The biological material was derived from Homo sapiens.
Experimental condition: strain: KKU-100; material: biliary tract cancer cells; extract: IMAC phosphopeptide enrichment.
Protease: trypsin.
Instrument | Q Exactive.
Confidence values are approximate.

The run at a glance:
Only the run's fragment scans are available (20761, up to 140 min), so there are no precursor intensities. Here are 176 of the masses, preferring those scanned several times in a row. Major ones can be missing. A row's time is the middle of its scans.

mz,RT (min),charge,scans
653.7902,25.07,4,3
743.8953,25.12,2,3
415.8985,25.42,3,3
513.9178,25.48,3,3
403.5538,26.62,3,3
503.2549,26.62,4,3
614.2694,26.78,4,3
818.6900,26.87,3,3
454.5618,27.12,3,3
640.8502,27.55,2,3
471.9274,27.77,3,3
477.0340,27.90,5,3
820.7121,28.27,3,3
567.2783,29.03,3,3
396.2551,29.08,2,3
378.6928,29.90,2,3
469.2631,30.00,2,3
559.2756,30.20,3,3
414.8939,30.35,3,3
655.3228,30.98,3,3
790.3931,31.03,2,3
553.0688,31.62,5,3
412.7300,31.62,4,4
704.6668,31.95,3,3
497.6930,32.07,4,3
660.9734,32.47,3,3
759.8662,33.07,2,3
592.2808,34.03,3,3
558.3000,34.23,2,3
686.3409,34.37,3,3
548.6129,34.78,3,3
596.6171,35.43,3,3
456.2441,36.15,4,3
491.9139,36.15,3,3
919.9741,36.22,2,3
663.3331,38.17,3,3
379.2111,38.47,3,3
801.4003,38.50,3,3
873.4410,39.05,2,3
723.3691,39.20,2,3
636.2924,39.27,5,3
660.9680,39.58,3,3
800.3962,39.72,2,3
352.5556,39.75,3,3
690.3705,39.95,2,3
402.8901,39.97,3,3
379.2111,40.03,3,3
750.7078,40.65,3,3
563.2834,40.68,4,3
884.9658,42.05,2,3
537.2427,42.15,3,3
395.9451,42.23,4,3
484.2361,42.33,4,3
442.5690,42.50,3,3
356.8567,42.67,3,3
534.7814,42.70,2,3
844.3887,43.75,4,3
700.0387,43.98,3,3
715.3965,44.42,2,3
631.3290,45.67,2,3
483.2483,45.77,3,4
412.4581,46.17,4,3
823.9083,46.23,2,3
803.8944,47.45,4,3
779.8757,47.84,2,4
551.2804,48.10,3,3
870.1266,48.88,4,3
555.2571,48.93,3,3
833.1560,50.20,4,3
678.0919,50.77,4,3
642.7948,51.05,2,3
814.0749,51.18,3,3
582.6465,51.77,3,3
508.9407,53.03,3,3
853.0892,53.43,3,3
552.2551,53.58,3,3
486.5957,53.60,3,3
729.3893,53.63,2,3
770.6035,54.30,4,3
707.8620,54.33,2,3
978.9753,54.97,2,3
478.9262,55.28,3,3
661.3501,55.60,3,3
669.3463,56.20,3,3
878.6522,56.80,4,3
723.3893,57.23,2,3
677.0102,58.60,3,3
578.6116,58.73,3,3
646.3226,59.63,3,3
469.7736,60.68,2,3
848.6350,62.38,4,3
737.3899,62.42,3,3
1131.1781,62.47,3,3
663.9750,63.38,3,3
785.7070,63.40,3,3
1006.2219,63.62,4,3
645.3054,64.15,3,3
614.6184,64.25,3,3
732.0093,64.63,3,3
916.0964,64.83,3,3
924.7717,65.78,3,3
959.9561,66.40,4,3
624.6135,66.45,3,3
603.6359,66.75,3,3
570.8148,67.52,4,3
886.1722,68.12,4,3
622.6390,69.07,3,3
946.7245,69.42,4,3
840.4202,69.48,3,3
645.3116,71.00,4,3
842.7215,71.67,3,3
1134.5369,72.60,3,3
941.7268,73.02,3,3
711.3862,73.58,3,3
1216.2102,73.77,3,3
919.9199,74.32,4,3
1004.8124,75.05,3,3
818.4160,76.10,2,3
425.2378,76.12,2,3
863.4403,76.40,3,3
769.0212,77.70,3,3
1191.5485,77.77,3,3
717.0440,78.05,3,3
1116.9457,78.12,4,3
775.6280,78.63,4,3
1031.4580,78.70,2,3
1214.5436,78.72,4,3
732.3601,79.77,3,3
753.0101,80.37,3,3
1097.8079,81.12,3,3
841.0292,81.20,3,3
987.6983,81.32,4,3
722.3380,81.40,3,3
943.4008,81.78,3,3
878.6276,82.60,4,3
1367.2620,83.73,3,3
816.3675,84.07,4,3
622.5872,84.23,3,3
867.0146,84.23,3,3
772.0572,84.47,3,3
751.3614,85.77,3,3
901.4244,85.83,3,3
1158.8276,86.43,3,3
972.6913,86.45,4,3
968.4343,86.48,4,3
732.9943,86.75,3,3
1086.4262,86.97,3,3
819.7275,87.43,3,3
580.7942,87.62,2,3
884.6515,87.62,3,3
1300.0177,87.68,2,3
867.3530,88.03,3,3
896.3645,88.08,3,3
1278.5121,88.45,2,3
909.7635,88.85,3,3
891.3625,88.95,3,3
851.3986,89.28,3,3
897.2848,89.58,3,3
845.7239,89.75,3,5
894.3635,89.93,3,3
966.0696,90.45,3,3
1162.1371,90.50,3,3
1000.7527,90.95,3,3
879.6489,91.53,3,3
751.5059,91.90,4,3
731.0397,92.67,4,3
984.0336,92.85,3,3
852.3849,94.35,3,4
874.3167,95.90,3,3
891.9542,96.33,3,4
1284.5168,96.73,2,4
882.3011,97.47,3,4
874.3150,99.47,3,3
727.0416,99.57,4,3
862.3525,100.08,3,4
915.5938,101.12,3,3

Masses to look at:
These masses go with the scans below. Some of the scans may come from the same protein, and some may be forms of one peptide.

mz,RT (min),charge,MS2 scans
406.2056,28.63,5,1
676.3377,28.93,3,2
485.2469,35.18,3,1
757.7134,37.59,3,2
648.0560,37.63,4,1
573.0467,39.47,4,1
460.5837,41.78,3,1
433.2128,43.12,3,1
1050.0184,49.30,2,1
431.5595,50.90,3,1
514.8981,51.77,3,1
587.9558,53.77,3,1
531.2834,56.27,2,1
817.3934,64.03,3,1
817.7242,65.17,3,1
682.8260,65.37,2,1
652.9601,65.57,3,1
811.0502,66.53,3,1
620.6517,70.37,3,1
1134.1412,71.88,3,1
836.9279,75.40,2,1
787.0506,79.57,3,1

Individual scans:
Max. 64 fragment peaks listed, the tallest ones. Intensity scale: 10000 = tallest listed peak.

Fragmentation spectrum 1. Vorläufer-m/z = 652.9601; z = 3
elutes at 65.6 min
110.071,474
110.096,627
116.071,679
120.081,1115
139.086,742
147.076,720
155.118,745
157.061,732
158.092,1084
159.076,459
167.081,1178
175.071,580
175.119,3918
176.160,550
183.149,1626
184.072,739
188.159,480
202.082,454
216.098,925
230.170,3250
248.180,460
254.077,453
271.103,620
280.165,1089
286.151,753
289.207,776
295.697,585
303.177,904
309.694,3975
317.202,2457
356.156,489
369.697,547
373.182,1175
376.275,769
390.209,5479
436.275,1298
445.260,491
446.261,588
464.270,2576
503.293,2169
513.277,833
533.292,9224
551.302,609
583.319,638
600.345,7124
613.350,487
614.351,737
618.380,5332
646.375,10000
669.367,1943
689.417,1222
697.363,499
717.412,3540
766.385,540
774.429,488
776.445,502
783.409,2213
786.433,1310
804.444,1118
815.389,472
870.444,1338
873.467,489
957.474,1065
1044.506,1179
First choice: [TMT6plex]-SFS[Phospho]LASSSNS[Phospho]PISQR, confident
Source protein: Oxysterol-binding protein-related protein 11 (OSBPL11, Q9BXB4)
Identified fragments:
imm. F 120.081
int(SS-28) 147.076
int(SS-18) 157.061
y1-17 158.092
int(AS) 159.076
int(SS) 175.071
y1 175.119
int(SN-18) 184.072
int(SN) 202.082
int(SQ) 216.098
whole tag 230.170
y2-17 286.151
a1 289.207
y2 303.177
b1 317.202
y3-17 373.182
y3 390.209
a2 436.275
b2-18 446.261
b2 464.270
y4 503.293
b3-98 533.292
y5-17 583.319
y5 600.345
b4-98 646.375
y6-98 669.367
b5-98 717.412
y7-98 783.409
b6-98 804.444
b5 815.389
y8-98 870.444
y9-98 957.474
y10-98 1044.506

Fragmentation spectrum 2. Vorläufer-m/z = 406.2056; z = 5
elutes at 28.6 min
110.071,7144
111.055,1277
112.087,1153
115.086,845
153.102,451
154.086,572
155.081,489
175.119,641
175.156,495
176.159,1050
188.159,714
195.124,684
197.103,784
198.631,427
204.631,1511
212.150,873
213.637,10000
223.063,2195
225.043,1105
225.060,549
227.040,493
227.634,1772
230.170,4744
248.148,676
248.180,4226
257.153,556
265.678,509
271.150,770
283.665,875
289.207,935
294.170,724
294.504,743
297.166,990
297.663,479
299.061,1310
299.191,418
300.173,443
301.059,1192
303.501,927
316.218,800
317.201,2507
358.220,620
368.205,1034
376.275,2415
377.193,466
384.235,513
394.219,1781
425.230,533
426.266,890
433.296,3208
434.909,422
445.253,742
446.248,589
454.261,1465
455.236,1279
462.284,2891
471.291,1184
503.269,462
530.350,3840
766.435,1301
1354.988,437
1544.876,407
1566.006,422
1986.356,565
First choice: [TMT6plex]-SHSAGRT[Phospho]PGRT[Phospho]PGK[TMT6plex], possible; alternatively [TMT6plex]-SHS[Phospho]AGRTPGRT[Phospho]PGK[TMT6plex], unlikely; alternatively [TMT6plex]-SHS[Phospho]AGRT[Phospho]PGRTPGK[TMT6plex], unlikely
The peaks do not settle the modification site.
Source protein: Cell division cycle protein 20 homolog (CDC20, Q12834)
Identified fragments (best match):
imm. H 110.071
imm. R-17 112.087
b2^2 227.634
whole tag 230.170
y3^2 265.678
b3^2 271.150
a1 289.207
b4-18^2 297.663
b1 317.201
y1 376.275
y5-18^2 425.230
a2 426.266
y2 433.296
b2 454.261
y7-98^2 462.284
b8-98^2 503.269
y3 530.350

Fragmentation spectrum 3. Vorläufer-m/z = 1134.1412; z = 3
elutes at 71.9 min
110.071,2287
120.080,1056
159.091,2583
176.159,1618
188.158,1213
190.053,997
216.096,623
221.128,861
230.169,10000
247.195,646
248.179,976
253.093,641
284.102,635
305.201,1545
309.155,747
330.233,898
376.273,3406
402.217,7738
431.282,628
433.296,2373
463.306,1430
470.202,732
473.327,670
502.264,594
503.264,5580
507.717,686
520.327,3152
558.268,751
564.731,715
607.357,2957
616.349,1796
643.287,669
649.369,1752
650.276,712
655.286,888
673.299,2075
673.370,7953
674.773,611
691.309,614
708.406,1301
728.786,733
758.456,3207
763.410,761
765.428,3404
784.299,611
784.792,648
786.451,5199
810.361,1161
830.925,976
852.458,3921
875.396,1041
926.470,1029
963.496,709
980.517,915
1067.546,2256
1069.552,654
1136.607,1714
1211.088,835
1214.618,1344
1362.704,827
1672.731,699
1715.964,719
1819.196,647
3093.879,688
First choice: [TMT6plex]-GN[Deamidated]S[Phospho]SDHEGC[Carbamidomethyl]WNEESWTFSQSGTSGSK[TMT6plex], probable
Source protein: HMG box transcription factor BBX (BBX, Q8WY36)
Identified fragments:
imm. H 110.071
imm. F 120.080
imm. W 159.091
whole tag 230.169
y1 376.273
b2 402.217
y2 463.306
b7-98^2 470.202
y3 520.327
b4-98 558.268
y4 607.357
b5-98 673.299
y5 708.406
b11-98^2 728.786
y6 765.428
b6-98 810.361
y7 852.458
y8-17 963.496
y8 980.517
y9 1067.546
y10 1214.618

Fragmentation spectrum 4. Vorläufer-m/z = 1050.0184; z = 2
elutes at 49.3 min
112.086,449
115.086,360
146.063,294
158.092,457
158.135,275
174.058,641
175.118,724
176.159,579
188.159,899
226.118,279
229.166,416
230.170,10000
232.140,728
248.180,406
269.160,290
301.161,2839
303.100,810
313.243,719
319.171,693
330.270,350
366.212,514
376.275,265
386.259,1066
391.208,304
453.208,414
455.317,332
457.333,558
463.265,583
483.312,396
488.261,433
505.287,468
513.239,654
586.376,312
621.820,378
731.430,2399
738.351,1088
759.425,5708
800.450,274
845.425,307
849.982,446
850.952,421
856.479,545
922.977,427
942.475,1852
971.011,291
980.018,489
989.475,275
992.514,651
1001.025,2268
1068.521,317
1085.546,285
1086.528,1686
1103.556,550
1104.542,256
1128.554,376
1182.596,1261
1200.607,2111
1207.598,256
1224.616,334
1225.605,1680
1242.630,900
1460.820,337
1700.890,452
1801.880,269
First choice: [Acetyl]-MEVK[TMT6plex]PPPGRPQPDS[Phospho]GR, confident
Source protein: Heterogeneous nuclear ribonucleoprotein A3 (HNRNPA3, P51991)
Identified fragments:
imm. R-17 112.086
a1 146.063
y1-17 158.092
b1 174.058
y1 175.118
whole tag 230.170
y2 232.140
y3-98 301.161
b2 303.100
int(PPPGR) 505.287
y5-98 513.239
int(EVK[TMT6plex]) 586.376
y12-98^2 621.820
a4 731.430
y7-98 738.351
b4 759.425
y13-98^2 800.450
y14-98^2 849.982
b13^2 850.952
b5 856.479
precursor-98^2 1001.025
y12-98 1242.630
b13 1700.890

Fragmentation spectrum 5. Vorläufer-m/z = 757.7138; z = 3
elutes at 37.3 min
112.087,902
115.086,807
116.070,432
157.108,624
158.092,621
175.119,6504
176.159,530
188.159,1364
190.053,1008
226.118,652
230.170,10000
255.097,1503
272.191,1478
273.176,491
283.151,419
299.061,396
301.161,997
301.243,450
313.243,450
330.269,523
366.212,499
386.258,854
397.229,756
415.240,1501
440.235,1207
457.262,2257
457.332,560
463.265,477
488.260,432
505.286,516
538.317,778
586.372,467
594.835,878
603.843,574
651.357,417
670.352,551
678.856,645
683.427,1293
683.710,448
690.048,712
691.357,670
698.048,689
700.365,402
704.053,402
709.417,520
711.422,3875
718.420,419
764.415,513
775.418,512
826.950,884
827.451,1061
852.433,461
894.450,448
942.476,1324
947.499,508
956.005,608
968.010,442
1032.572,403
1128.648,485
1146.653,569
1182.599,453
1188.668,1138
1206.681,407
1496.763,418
First choice: [Acetyl]-M[Oxidation]EVK[TMT6plex]PPPGRPQPDS[Phospho]GRR, probable
Source protein: Heterogeneous nuclear ribonucleoprotein A3 (HNRNPA3, P51991)
Identified fragments:
imm. R-17 112.087
y1-18 157.108
y1-17 158.092
y1 175.119
b1 190.053
whole tag 230.170
b2-64 255.097
y4-98 457.262
y12-98^2 651.357
b4-64 711.422
b4 775.418
y8-98 894.450
y15-18^2 968.010

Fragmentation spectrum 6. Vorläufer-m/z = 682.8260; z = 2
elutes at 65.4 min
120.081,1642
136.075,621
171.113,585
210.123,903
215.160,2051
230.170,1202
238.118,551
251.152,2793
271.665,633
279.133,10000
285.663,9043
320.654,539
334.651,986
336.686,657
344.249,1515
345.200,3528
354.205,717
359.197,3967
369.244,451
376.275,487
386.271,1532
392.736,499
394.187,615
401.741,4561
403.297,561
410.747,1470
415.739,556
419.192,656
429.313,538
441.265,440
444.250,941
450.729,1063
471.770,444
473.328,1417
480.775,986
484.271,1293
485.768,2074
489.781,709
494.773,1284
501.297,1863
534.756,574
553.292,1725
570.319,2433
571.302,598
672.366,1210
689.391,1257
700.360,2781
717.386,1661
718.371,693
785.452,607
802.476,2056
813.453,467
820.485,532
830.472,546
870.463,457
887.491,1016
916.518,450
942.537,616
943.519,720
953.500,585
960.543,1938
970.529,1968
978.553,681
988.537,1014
First choice: [TMT6plex]-RDS[Phospho]FIGTPY, confident
Source protein: Serine/threonine-protein kinase 10 (STK10, O94804) (or a close relative)
Identified fragments:
imm. F 120.081
imm. Y 136.075
whole tag 230.170
y2 279.133
b4-98^2 359.197
b1 386.271
b5-98^2 415.739
y4-18 419.192
b6-98^2 444.250
b2-17 484.271
b7-98^2 494.773
b2 501.297
b7-18^2 534.756
b3-98 570.319
b4-98 717.386
b5-98 830.472
b6-98 887.491
b7-98 988.537

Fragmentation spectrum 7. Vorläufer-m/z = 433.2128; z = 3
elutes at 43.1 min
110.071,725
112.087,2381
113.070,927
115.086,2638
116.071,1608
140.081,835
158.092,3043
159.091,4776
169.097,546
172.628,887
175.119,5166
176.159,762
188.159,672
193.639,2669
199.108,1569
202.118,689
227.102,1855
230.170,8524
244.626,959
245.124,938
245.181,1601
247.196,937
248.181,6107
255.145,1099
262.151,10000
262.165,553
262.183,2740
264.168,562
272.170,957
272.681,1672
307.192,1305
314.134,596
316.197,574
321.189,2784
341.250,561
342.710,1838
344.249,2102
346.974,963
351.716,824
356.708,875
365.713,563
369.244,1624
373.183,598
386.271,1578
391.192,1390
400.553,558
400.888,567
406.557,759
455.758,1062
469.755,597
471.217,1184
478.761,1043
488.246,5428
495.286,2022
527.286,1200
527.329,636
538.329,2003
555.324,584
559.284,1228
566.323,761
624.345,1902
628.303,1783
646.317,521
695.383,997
First choice: [TMT6plex]-RWS[Phospho]APESR, confident
Source protein: Ataxin-1 (ATXN1, P54253)
Identified fragments:
imm. R-17 112.087
y1-17 158.092
imm. W 159.091
int(AP) 169.097
y1 175.119
b1^2 193.639
int(PE-28) 199.108
int(PE) 227.102
whole tag 230.170
y4^2 244.626
y2-17 245.124
y2 262.151
int(PES) 314.134
b3-98^2 321.189
b4-98^2 356.708
y3-18 373.183
b1 386.271
y3 391.192
precursor-98^3 400.553
precursor-98^3 13C 400.888
b6-98^2 469.755
y4-17 471.217
y4 488.246
b2-17 555.324
y5 559.284
y6-98 628.303

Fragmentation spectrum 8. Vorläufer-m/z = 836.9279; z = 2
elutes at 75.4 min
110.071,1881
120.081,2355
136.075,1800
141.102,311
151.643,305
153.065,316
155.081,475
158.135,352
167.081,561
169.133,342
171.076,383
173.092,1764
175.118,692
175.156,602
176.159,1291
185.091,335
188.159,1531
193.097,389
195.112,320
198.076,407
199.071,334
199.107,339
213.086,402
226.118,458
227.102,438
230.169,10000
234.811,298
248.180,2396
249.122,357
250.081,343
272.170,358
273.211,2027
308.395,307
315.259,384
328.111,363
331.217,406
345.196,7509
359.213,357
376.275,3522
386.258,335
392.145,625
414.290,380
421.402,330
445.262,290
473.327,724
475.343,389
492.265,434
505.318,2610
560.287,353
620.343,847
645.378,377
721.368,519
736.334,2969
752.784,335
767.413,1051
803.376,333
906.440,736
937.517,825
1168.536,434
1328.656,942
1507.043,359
First choice: no confident match

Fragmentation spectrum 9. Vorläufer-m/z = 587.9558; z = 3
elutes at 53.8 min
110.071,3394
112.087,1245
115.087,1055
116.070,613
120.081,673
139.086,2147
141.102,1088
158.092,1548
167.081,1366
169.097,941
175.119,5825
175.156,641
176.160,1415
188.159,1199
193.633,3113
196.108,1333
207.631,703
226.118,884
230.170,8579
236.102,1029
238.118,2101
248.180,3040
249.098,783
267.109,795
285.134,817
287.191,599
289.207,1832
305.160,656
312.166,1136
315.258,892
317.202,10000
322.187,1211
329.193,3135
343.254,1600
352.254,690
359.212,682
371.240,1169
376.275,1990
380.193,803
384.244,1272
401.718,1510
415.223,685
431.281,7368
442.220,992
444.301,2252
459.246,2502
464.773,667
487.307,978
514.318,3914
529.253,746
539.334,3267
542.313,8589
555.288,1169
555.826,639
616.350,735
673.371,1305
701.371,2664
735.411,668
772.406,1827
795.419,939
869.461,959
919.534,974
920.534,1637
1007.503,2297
First choice: [TMT6plex]-SPQPSS[Phospho]PALEHFR, likely; alternatively [TMT6plex]-SPQPS[Phospho]SPALEHFR, unlikely
The peaks do not settle the modification site.
Source protein: Transient receptor potential cation channel subfamily M member 4 (TRPM4, Q8TD43)
Identified fragments (best match):
imm. H 110.071
imm. R-17 112.087
imm. F 120.081
y1-17 158.092
y1 175.119
whole tag 230.170
a1 289.207
y2-17 305.160
b1 317.202
y2 322.187
int(LEH) 380.193
y3-17 442.220
y3 459.246
a3 514.318
b3 542.313
y5 701.371
y6 772.406
b6-98 795.419
y7 869.461

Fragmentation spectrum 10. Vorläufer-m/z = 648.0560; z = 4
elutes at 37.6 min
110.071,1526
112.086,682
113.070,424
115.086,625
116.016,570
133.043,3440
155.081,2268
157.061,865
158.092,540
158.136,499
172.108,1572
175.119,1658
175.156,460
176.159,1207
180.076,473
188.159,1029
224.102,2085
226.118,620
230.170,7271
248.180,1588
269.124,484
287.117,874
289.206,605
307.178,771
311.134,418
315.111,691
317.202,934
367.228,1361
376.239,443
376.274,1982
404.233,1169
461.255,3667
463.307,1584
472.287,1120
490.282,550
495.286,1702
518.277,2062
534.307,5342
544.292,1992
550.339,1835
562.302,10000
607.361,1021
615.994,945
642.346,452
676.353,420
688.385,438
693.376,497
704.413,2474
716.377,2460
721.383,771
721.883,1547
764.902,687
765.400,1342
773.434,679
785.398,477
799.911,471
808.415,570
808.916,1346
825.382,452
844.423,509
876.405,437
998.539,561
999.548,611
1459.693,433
First choice: [TMT6plex]-SSGTPGC[Carbamidomethyl]SSGTERPQS[Phospho]PGSSK[TMT6plex], confident
Source protein: Fanconi anemia group M protein (FANCM, Q8IYD8)
Identified fragments:
imm. R-17 112.086
imm. C(cam) 133.043
whole tag 230.170
a1 289.206
int(PGC[Carbamidomethyl]) 315.111
b1 317.202
a2 376.239
y1 376.274
b2 404.233
b3 461.255
y2 463.307
a4 534.307
b4-18 544.292
y3 550.339
b4 562.302
y4 607.361
y10-98^2 642.346
a6 688.385
y5 704.413
b6 716.377
y12-98^2 721.383
y13-98^2 764.902
y6-98 773.434
y14-98^2 808.415
b7 876.405
y8-98 998.539
y8-98 13C 999.548

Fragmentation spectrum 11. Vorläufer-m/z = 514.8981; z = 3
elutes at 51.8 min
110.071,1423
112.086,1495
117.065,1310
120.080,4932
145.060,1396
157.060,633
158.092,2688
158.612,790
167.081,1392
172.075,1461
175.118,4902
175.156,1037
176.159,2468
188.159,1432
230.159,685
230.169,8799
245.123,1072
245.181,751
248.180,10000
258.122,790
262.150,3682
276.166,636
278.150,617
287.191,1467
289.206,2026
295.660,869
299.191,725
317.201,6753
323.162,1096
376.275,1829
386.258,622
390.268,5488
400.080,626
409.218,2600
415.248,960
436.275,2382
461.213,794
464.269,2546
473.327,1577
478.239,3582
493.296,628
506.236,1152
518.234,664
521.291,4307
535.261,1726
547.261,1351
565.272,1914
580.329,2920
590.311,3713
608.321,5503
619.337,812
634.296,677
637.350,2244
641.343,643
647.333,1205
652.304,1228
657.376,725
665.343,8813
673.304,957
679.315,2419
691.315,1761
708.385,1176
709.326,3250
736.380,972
First choice: none found

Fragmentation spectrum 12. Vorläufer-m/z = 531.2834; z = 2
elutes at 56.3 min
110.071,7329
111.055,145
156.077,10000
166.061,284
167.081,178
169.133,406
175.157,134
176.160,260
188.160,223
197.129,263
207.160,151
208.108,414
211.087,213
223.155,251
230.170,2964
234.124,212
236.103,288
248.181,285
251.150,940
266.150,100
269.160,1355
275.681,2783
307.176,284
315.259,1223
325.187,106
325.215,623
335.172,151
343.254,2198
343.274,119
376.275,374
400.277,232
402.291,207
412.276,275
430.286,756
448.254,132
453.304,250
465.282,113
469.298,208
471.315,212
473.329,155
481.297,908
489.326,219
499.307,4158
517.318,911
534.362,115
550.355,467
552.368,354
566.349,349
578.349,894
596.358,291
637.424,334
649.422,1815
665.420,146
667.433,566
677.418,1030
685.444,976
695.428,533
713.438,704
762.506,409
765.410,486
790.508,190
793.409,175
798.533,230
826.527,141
First choice: [TMT6plex]-LSS[Phospho]PVLH, confident
Source protein: Drebrin (DBN1, Q16643)
Identified fragments:
imm. H 110.071
y1 156.077
int(PV-28) 169.133
int(PV) 197.129
whole tag 230.170
y2-18 251.150
y2 269.160
a1 315.259
b1 343.254
a2 402.291
b2-18 412.276
b2 430.286
y4 465.282
b3-98 499.307
b4-98 596.358
b5-98 695.428
a5 765.410
b5 793.409

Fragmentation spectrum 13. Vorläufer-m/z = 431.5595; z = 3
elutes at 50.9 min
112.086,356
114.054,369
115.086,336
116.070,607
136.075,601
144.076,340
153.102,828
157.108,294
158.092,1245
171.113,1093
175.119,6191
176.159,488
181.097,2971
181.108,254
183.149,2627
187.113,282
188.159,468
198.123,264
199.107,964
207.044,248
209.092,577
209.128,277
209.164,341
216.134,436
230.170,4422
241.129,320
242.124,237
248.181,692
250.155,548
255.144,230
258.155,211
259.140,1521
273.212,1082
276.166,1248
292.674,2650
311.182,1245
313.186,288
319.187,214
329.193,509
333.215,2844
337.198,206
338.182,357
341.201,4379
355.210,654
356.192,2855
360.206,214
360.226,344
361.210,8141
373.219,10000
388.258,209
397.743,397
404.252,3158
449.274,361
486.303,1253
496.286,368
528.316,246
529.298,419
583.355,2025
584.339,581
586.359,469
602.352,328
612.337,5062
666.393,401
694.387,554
First choice: [TMT6plex]-MAPT[Phospho]PIPTR, confident
Source protein: Drebrin (DBN1, Q16643)
Identified fragments:
imm. R-17 112.086
y1-18 157.108
y1-17 158.092
int(PT-28) 171.113
y1 175.119
int(PT-18) 181.097
y3^2 187.113
int(PT) 199.107
whole tag 230.170
y2-18 258.155
y2-17 259.140
y2 276.166
a1 333.215
y3-18 355.210
y3-17 356.192
b1 361.210
y3 373.219
a2 404.252
y4 486.303
b3 529.298
y5 583.355
b4-98 612.337
y6-98 666.393

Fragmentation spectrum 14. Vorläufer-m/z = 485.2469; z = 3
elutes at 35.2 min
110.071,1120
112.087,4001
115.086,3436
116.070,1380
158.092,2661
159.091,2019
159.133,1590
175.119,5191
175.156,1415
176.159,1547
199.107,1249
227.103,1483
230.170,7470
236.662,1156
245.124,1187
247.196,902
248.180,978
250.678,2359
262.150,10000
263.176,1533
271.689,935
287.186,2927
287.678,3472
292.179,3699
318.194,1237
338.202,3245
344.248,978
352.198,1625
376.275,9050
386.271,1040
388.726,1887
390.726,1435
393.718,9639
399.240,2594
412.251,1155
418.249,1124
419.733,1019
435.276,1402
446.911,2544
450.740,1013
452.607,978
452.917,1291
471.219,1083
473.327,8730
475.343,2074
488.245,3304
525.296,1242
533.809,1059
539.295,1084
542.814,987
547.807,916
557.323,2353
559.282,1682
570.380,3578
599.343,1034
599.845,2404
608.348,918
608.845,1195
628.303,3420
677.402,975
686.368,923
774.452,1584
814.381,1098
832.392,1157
Against scan 7, the neutral mass is about 156.10 Da heavier. The peaks in common include scan 7's b1, y1, y2, y4 and y5. Shifted by that mass, divided by the ion's charge: scan 7's b1^2 to 271.689 (b2^2 here).
First choice: [TMT6plex]-RRWS[Phospho]APESR, confident
Source protein: Ataxin-1 (ATXN1, P54253)
Identified fragments:
imm. R-17 112.087
y1-17 158.092
imm. W 159.091
y1 175.119
whole tag 230.170
y2-17 245.124
y2 262.150
b2-17^2 263.176
b2^2 271.689
b1 386.271
b4-98^2 399.240
y4-17 471.219
y4 488.245
b7-98^2 547.807
y5 559.282
y6-98 628.303
y7-98 814.381

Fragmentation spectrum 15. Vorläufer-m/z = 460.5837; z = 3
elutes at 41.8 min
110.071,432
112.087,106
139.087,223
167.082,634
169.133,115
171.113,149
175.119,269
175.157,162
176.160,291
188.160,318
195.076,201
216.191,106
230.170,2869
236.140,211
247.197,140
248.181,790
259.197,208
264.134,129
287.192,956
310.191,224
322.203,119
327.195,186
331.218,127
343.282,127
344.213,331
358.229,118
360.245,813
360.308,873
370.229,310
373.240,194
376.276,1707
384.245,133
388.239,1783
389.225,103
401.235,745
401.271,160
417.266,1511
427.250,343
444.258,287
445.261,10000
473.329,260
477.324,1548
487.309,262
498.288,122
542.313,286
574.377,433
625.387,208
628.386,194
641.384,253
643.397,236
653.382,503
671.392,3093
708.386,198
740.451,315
First choice: [TMT6plex]-GTGPPS[Phospho]PTK[TMT6plex], confident
Source protein: Tubulinyl-Tyr carboxypeptidase 1 (VASH1, Q7L8A9)
Identified fragments:
whole tag 230.170
a1 259.197
b1 287.192
y4-98^2 322.203
a2 360.245
b2-18 370.229
y1 376.276
b2 388.239
a3 417.266
b3-18 427.250
b3 445.261
y2 477.324
y8-98^2 498.288
b4 542.313
y3 574.377
y4-98 643.397
b6-98 708.386
y5-98 740.451

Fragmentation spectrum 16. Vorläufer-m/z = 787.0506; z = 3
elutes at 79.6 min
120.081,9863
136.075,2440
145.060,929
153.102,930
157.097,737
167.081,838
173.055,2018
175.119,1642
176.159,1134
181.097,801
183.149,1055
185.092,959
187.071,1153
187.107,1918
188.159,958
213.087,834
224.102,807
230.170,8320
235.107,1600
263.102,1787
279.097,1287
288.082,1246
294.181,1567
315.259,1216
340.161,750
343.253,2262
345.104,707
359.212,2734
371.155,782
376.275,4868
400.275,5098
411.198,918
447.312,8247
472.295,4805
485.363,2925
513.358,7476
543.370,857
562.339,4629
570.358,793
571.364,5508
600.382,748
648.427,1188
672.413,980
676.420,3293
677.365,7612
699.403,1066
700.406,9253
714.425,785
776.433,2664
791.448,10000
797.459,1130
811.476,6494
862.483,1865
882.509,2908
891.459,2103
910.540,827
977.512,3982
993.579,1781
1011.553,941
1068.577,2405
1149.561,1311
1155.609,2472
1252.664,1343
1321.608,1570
First choice: [TMT6plex]-LGIYDADGDGDFDVDDAK[TMT6plex], confident
Source protein: Aspartyl/asparaginyl beta-hydroxylase (ASPH, Q12797)
Identified fragments:
imm. F 120.081
imm. Y 136.075
int(DG-28) 145.060
int(DG) 173.055
int(DA) 187.071
whole tag 230.170
int(DF-28) 235.107
int(DF) 263.102
int(YD) 279.097
int(DGD) 288.082
a1 315.259
b1 343.253
int(DGDG) 345.104
y1 376.275
b2 400.275
y2 447.312
a3 485.363
b3 513.358
y3 562.339
a4 648.427
b4 676.420
y4 677.365
y5 776.433
b5 791.448
b6 862.483
y6 891.459
b7 977.512
b9 1149.561
b11 1321.608

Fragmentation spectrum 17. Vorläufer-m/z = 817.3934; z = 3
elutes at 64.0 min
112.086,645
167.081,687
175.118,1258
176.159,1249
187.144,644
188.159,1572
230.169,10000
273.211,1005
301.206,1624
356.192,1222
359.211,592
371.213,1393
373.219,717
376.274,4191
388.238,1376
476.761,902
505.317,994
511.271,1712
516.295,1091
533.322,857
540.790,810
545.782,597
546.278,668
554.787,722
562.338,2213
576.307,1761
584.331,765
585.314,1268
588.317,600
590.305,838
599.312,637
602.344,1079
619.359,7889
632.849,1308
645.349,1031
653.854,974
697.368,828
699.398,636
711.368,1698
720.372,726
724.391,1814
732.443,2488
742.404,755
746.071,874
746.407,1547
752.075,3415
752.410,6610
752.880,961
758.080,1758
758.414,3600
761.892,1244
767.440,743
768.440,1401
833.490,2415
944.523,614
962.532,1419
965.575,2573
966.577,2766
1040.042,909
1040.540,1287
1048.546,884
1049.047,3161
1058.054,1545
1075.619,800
First choice: [TMT6plex]-ASQS[Phospho]RPNS[Phospho]SALETLGGEK[TMT6plex], possible; alternatively [TMT6plex]-ASQS[Phospho]RPNSS[Phospho]ALETLGGEK[TMT6plex], possible
The peaks do not settle the modification site.
Source protein: Serine/threonine-protein kinase 10 (STK10, O94804)
Identified fragments (best match):
imm. R-17 112.086
whole tag 230.169
a1 273.211
b1 301.206
b5-98^2 371.213
y1 376.274
b2 388.238
b7-98^2 476.761
y2 505.317
b3 516.295
y3 562.338
b4-98 585.314
y4 619.359
y5 732.443
y6 833.490
y7-18 944.523
y7 962.532
y8 1075.619

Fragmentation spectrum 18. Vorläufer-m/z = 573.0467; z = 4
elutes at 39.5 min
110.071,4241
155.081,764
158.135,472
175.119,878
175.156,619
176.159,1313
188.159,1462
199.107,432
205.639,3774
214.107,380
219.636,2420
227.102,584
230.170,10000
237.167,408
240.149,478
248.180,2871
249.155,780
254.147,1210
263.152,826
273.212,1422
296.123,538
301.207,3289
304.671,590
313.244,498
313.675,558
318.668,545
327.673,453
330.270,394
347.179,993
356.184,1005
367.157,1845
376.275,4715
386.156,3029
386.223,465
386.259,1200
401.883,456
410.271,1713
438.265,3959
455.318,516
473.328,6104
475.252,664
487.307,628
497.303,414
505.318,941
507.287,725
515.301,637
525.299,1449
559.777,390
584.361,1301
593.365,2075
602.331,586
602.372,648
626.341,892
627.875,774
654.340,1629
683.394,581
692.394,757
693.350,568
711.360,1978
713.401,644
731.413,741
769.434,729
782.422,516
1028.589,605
First choice: [TMT6plex]-AHSEGPES[Phospho]PK[TMT6plex]EEPK[TMT6plex], confident
Source protein: FH2 domain-containing protein 1 (FHDC1, Q9C0D6)
Identified fragments:
imm. H 110.071
int(GP) 155.081
int(PE-28) 199.107
b2^2 219.636
int(PE) 227.102
whole tag 230.170
y2^2 237.167
b3-18^2 254.147
b3^2 263.152
a1 273.212
b1 301.207
b4-18^2 318.668
b4^2 327.673
b5-18^2 347.179
b5^2 356.184
y1 376.275
a2 410.271
b2 438.265
y2-18 455.318
y2 473.328
int(K[TMT6plex]E) 487.307
a3 497.303
b3-18 507.287
b3 525.299
y3-18 584.361
y6^2 593.365
y3 602.372
a4 626.341
y7-98^2 627.875
b4 654.340
y8-98^2 692.394
b5-18 693.350
b5 711.360
y4-18 713.401
y4 731.413
y10-98^2 769.434

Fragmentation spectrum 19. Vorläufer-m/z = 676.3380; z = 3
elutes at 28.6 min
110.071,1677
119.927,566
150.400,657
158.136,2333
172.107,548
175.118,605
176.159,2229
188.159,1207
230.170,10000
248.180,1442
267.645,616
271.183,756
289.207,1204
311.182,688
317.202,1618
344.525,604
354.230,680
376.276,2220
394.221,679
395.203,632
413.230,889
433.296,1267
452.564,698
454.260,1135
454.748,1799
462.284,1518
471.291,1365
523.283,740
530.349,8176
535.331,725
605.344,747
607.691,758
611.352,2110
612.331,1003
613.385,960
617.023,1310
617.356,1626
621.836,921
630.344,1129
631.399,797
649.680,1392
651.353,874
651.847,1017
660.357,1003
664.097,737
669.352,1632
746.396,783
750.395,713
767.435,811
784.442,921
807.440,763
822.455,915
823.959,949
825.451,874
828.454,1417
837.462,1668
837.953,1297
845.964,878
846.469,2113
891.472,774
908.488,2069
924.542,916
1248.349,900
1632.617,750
First choice: [TMT6plex]-SHSAGRT[Phospho]PGRT[Phospho]PGK[TMT6plex], confident
Source protein: Cell division cycle protein 20 homolog (CDC20, Q12834)
Identified fragments:
imm. H 110.071
whole tag 230.170
a1 289.207
int(PGR) 311.182
b1 317.202
y1 376.276
b6^2 413.230
y2 433.296
b2 454.260
b7-98^2 454.748
y7-98^2 462.284
b3-18 523.283
y3 530.349
b4 612.331
y4-98 613.385
b5 669.352
b6-18 807.440
b6 825.451
b7-98 908.488

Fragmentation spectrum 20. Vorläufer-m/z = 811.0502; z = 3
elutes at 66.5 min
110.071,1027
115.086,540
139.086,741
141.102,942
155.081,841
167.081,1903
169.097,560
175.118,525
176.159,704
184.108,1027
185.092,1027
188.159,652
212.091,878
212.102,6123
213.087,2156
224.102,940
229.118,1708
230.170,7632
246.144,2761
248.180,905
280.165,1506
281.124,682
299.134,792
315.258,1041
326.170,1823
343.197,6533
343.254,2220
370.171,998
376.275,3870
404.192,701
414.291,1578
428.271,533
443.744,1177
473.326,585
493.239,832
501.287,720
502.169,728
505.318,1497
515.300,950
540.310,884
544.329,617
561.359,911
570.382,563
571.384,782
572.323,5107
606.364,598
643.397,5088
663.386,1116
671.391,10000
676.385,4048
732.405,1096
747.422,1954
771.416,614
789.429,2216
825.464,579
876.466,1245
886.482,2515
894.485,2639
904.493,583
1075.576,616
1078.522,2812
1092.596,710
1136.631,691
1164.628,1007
First choice: [TMT6plex]-IAFDAESDPSNAPGS[Phospho]GTEK[TMT6plex], confident
Source protein: Engulfment and cell motility protein 2 (ELMO2, Q96JJ3)
Identified fragments:
whole tag 230.170
int(PSN-18) 281.124
int(PSN) 299.134
a1 315.258
b1 343.254
int(PSNA) 370.171
y1 376.275
b2 414.291
y7-98^2 443.744
y2 505.318
b3 561.359
y3 606.364
y4 663.386
b4 676.385
y5-98 732.405
b5 747.422
y6-98 789.429
b6 876.466
y7-98 886.482
b8 1078.522

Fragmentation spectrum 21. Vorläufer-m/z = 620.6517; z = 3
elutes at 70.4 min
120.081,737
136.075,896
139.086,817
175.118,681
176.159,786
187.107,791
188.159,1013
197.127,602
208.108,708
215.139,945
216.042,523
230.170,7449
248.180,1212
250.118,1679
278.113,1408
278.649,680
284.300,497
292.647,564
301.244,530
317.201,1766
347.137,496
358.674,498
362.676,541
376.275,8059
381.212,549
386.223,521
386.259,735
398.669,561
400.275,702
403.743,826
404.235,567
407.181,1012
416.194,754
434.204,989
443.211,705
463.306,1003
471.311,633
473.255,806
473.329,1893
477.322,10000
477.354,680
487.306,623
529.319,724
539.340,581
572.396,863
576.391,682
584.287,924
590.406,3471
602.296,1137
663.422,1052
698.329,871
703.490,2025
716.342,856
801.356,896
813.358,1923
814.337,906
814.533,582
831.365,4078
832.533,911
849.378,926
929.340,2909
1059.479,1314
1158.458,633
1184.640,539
First choice: [TMT6plex]-SSS[Phospho]ENDVELLTK[TMT6plex], probable; alternatively [TMT6plex]-SS[Phospho]SENDVELLTK[TMT6plex], unlikely
The peaks do not settle the modification site.
Source protein: FH2 domain-containing protein 1 (FHDC1, Q9C0D6)
Identified fragments (best match):
int(LT-18) 197.127
int(LT) 215.139
whole tag 230.170
b1 317.201
y1 376.275
b2-18 386.223
b2 404.235
b3-98 473.255
y2 477.322
y3-18 572.396
y3 590.406
b4-98 602.296
y4 703.490
b5-98 716.342
b6-98 831.365
y5 832.533
b6 929.340
b8-98 1059.479

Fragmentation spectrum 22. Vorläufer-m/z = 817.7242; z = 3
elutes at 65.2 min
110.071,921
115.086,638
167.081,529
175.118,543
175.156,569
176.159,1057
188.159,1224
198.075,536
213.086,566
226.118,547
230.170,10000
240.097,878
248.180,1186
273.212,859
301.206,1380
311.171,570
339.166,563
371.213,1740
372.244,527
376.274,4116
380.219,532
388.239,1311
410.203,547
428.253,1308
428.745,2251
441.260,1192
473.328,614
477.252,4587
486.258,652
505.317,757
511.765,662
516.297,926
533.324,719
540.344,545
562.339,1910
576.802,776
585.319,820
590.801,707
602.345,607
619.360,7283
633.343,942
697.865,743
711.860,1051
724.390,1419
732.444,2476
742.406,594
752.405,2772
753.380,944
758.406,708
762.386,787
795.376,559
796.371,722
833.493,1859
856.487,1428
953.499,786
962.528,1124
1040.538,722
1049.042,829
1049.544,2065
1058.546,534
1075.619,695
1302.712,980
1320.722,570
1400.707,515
First choice: [TMT6plex]-ASQSRPN[Deamidated]S[Phospho]S[Phospho]ALETLGGEK[TMT6plex], probable; alternatively [TMT6plex]-ASQSRPNS[Phospho]S[Phospho]ALETLGGEK[TMT6plex] isolated at M+1, unlikely
Either deamidation, or the instrument picked a heavier isotope.
Source protein: Serine/threonine-protein kinase 10 (STK10, O94804)
Identified fragments (best match):
int(PN[Deamidated]) 213.086
whole tag 230.170
a1 273.212
b1 301.206
b5-18^2 371.213
y1 376.274
b5^2 380.219
b2 388.239
b6^2 428.745
b7-18^2 477.252
b7^2 486.258
y2 505.317
b3 516.297
y3 562.339
b4-18 585.319
y4 619.360
y5 732.444
b5-17 742.406
y6 833.493
b6 856.487
b7-18 953.499
y7 962.528
b8-98 1040.538
y8 1075.619

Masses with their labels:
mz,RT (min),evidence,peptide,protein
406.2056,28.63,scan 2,[TMT6plex]-SHSAGRT[Phospho]PGRT[Phospho]PGK[TMT6plex] (site uncertain),CDC20
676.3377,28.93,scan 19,[TMT6plex]-SHSAGRT[Phospho]PGRT[Phospho]PGK[TMT6plex],CDC20
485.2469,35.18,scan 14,[TMT6plex]-RRWS[Phospho]APESR,ATXN1
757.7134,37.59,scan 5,[Acetyl]-M[Oxidation]EVK[TMT6plex]PPPGRPQPDS[Phospho]GRR,HNRNPA3
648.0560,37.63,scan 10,[TMT6plex]-SSGTPGC[Carbamidomethyl]SSGTERPQS[Phospho]PGSSK[TMT6plex],FANCM
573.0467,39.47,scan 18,[TMT6plex]-AHSEGPES[Phospho]PK[TMT6plex]EEPK[TMT6plex],FHDC1
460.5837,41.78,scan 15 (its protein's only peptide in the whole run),[TMT6plex]-GTGPPS[Phospho]PTK[TMT6plex],VASH1 (rests on one peptide)
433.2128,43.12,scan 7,[TMT6plex]-RWS[Phospho]APESR,ATXN1
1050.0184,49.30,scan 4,[Acetyl]-MEVK[TMT6plex]PPPGRPQPDS[Phospho]GR,HNRNPA3
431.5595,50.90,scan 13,[TMT6plex]-MAPT[Phospho]PIPTR,DBN1
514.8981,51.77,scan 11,no label,-
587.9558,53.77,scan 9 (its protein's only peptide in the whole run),[TMT6plex]-SPQPSS[Phospho]PALEHFR (site uncertain),TRPM4 (rests on one peptide)
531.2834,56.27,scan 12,[TMT6plex]-LSS[Phospho]PVLH,DBN1
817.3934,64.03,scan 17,[TMT6plex]-ASQS[Phospho]RPNS[Phospho]SALETLGGEK[TMT6plex] (site uncertain),STK10
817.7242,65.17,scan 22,[TMT6plex]-ASQSRPN[Deamidated]S[Phospho]S[Phospho]ALETLGGEK[TMT6plex],STK10
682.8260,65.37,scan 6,[TMT6plex]-RDS[Phospho]FIGTPY,STK10 (or a close relative)
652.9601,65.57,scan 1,[TMT6plex]-SFS[Phospho]LASSSNS[Phospho]PISQR,OSBPL11
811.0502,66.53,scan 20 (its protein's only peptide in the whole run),[TMT6plex]-IAFDAESDPSNAPGS[Phospho]GTEK[TMT6plex],ELMO2 (rests on one peptide)
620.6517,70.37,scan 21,[TMT6plex]-SSS[Phospho]ENDVELLTK[TMT6plex] (site uncertain),FHDC1
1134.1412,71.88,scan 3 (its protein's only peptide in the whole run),[TMT6plex]-GN[Deamidated]S[Phospho]SDHEGC[Carbamidomethyl]WNEESWTFSQSGTSGSK[TMT6plex],BBX (rests on one peptide)
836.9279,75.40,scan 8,no label,-
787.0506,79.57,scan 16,[TMT6plex]-LGIYDADGDGDFDVDDAK[TMT6plex],ASPH

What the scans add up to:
- Scans 4 and 5: 2 peptides of Heterogeneous nuclear ribonucleoprotein A3 (HNRNPA3, P51991). These scans cover residues 1-17 of its 378 residues.
- Scans 6, 17 and 22: 2 peptides of Serine/threonine-protein kinase 10 (STK10, O94804). These scans cover residues 189-197 and 447-464 of its 968 residues. 1 of the peptides could also come from a close relative.
- Scans 7 and 14: 2 peptides of Ataxin-1 (ATXN1, P54253). These scans cover residues 772-780 of its 815 residues.
- Scans 12 and 13: 2 peptides of Drebrin (DBN1, Q16643). These scans cover residues 140-146 and 328-336 of its 649 residues.
- Scans 18 and 21: 2 peptides of FH2 domain-containing protein 1 (FHDC1, Q9C0D6). These scans cover residues 498-509 and 1005-1018 of its 1143 residues.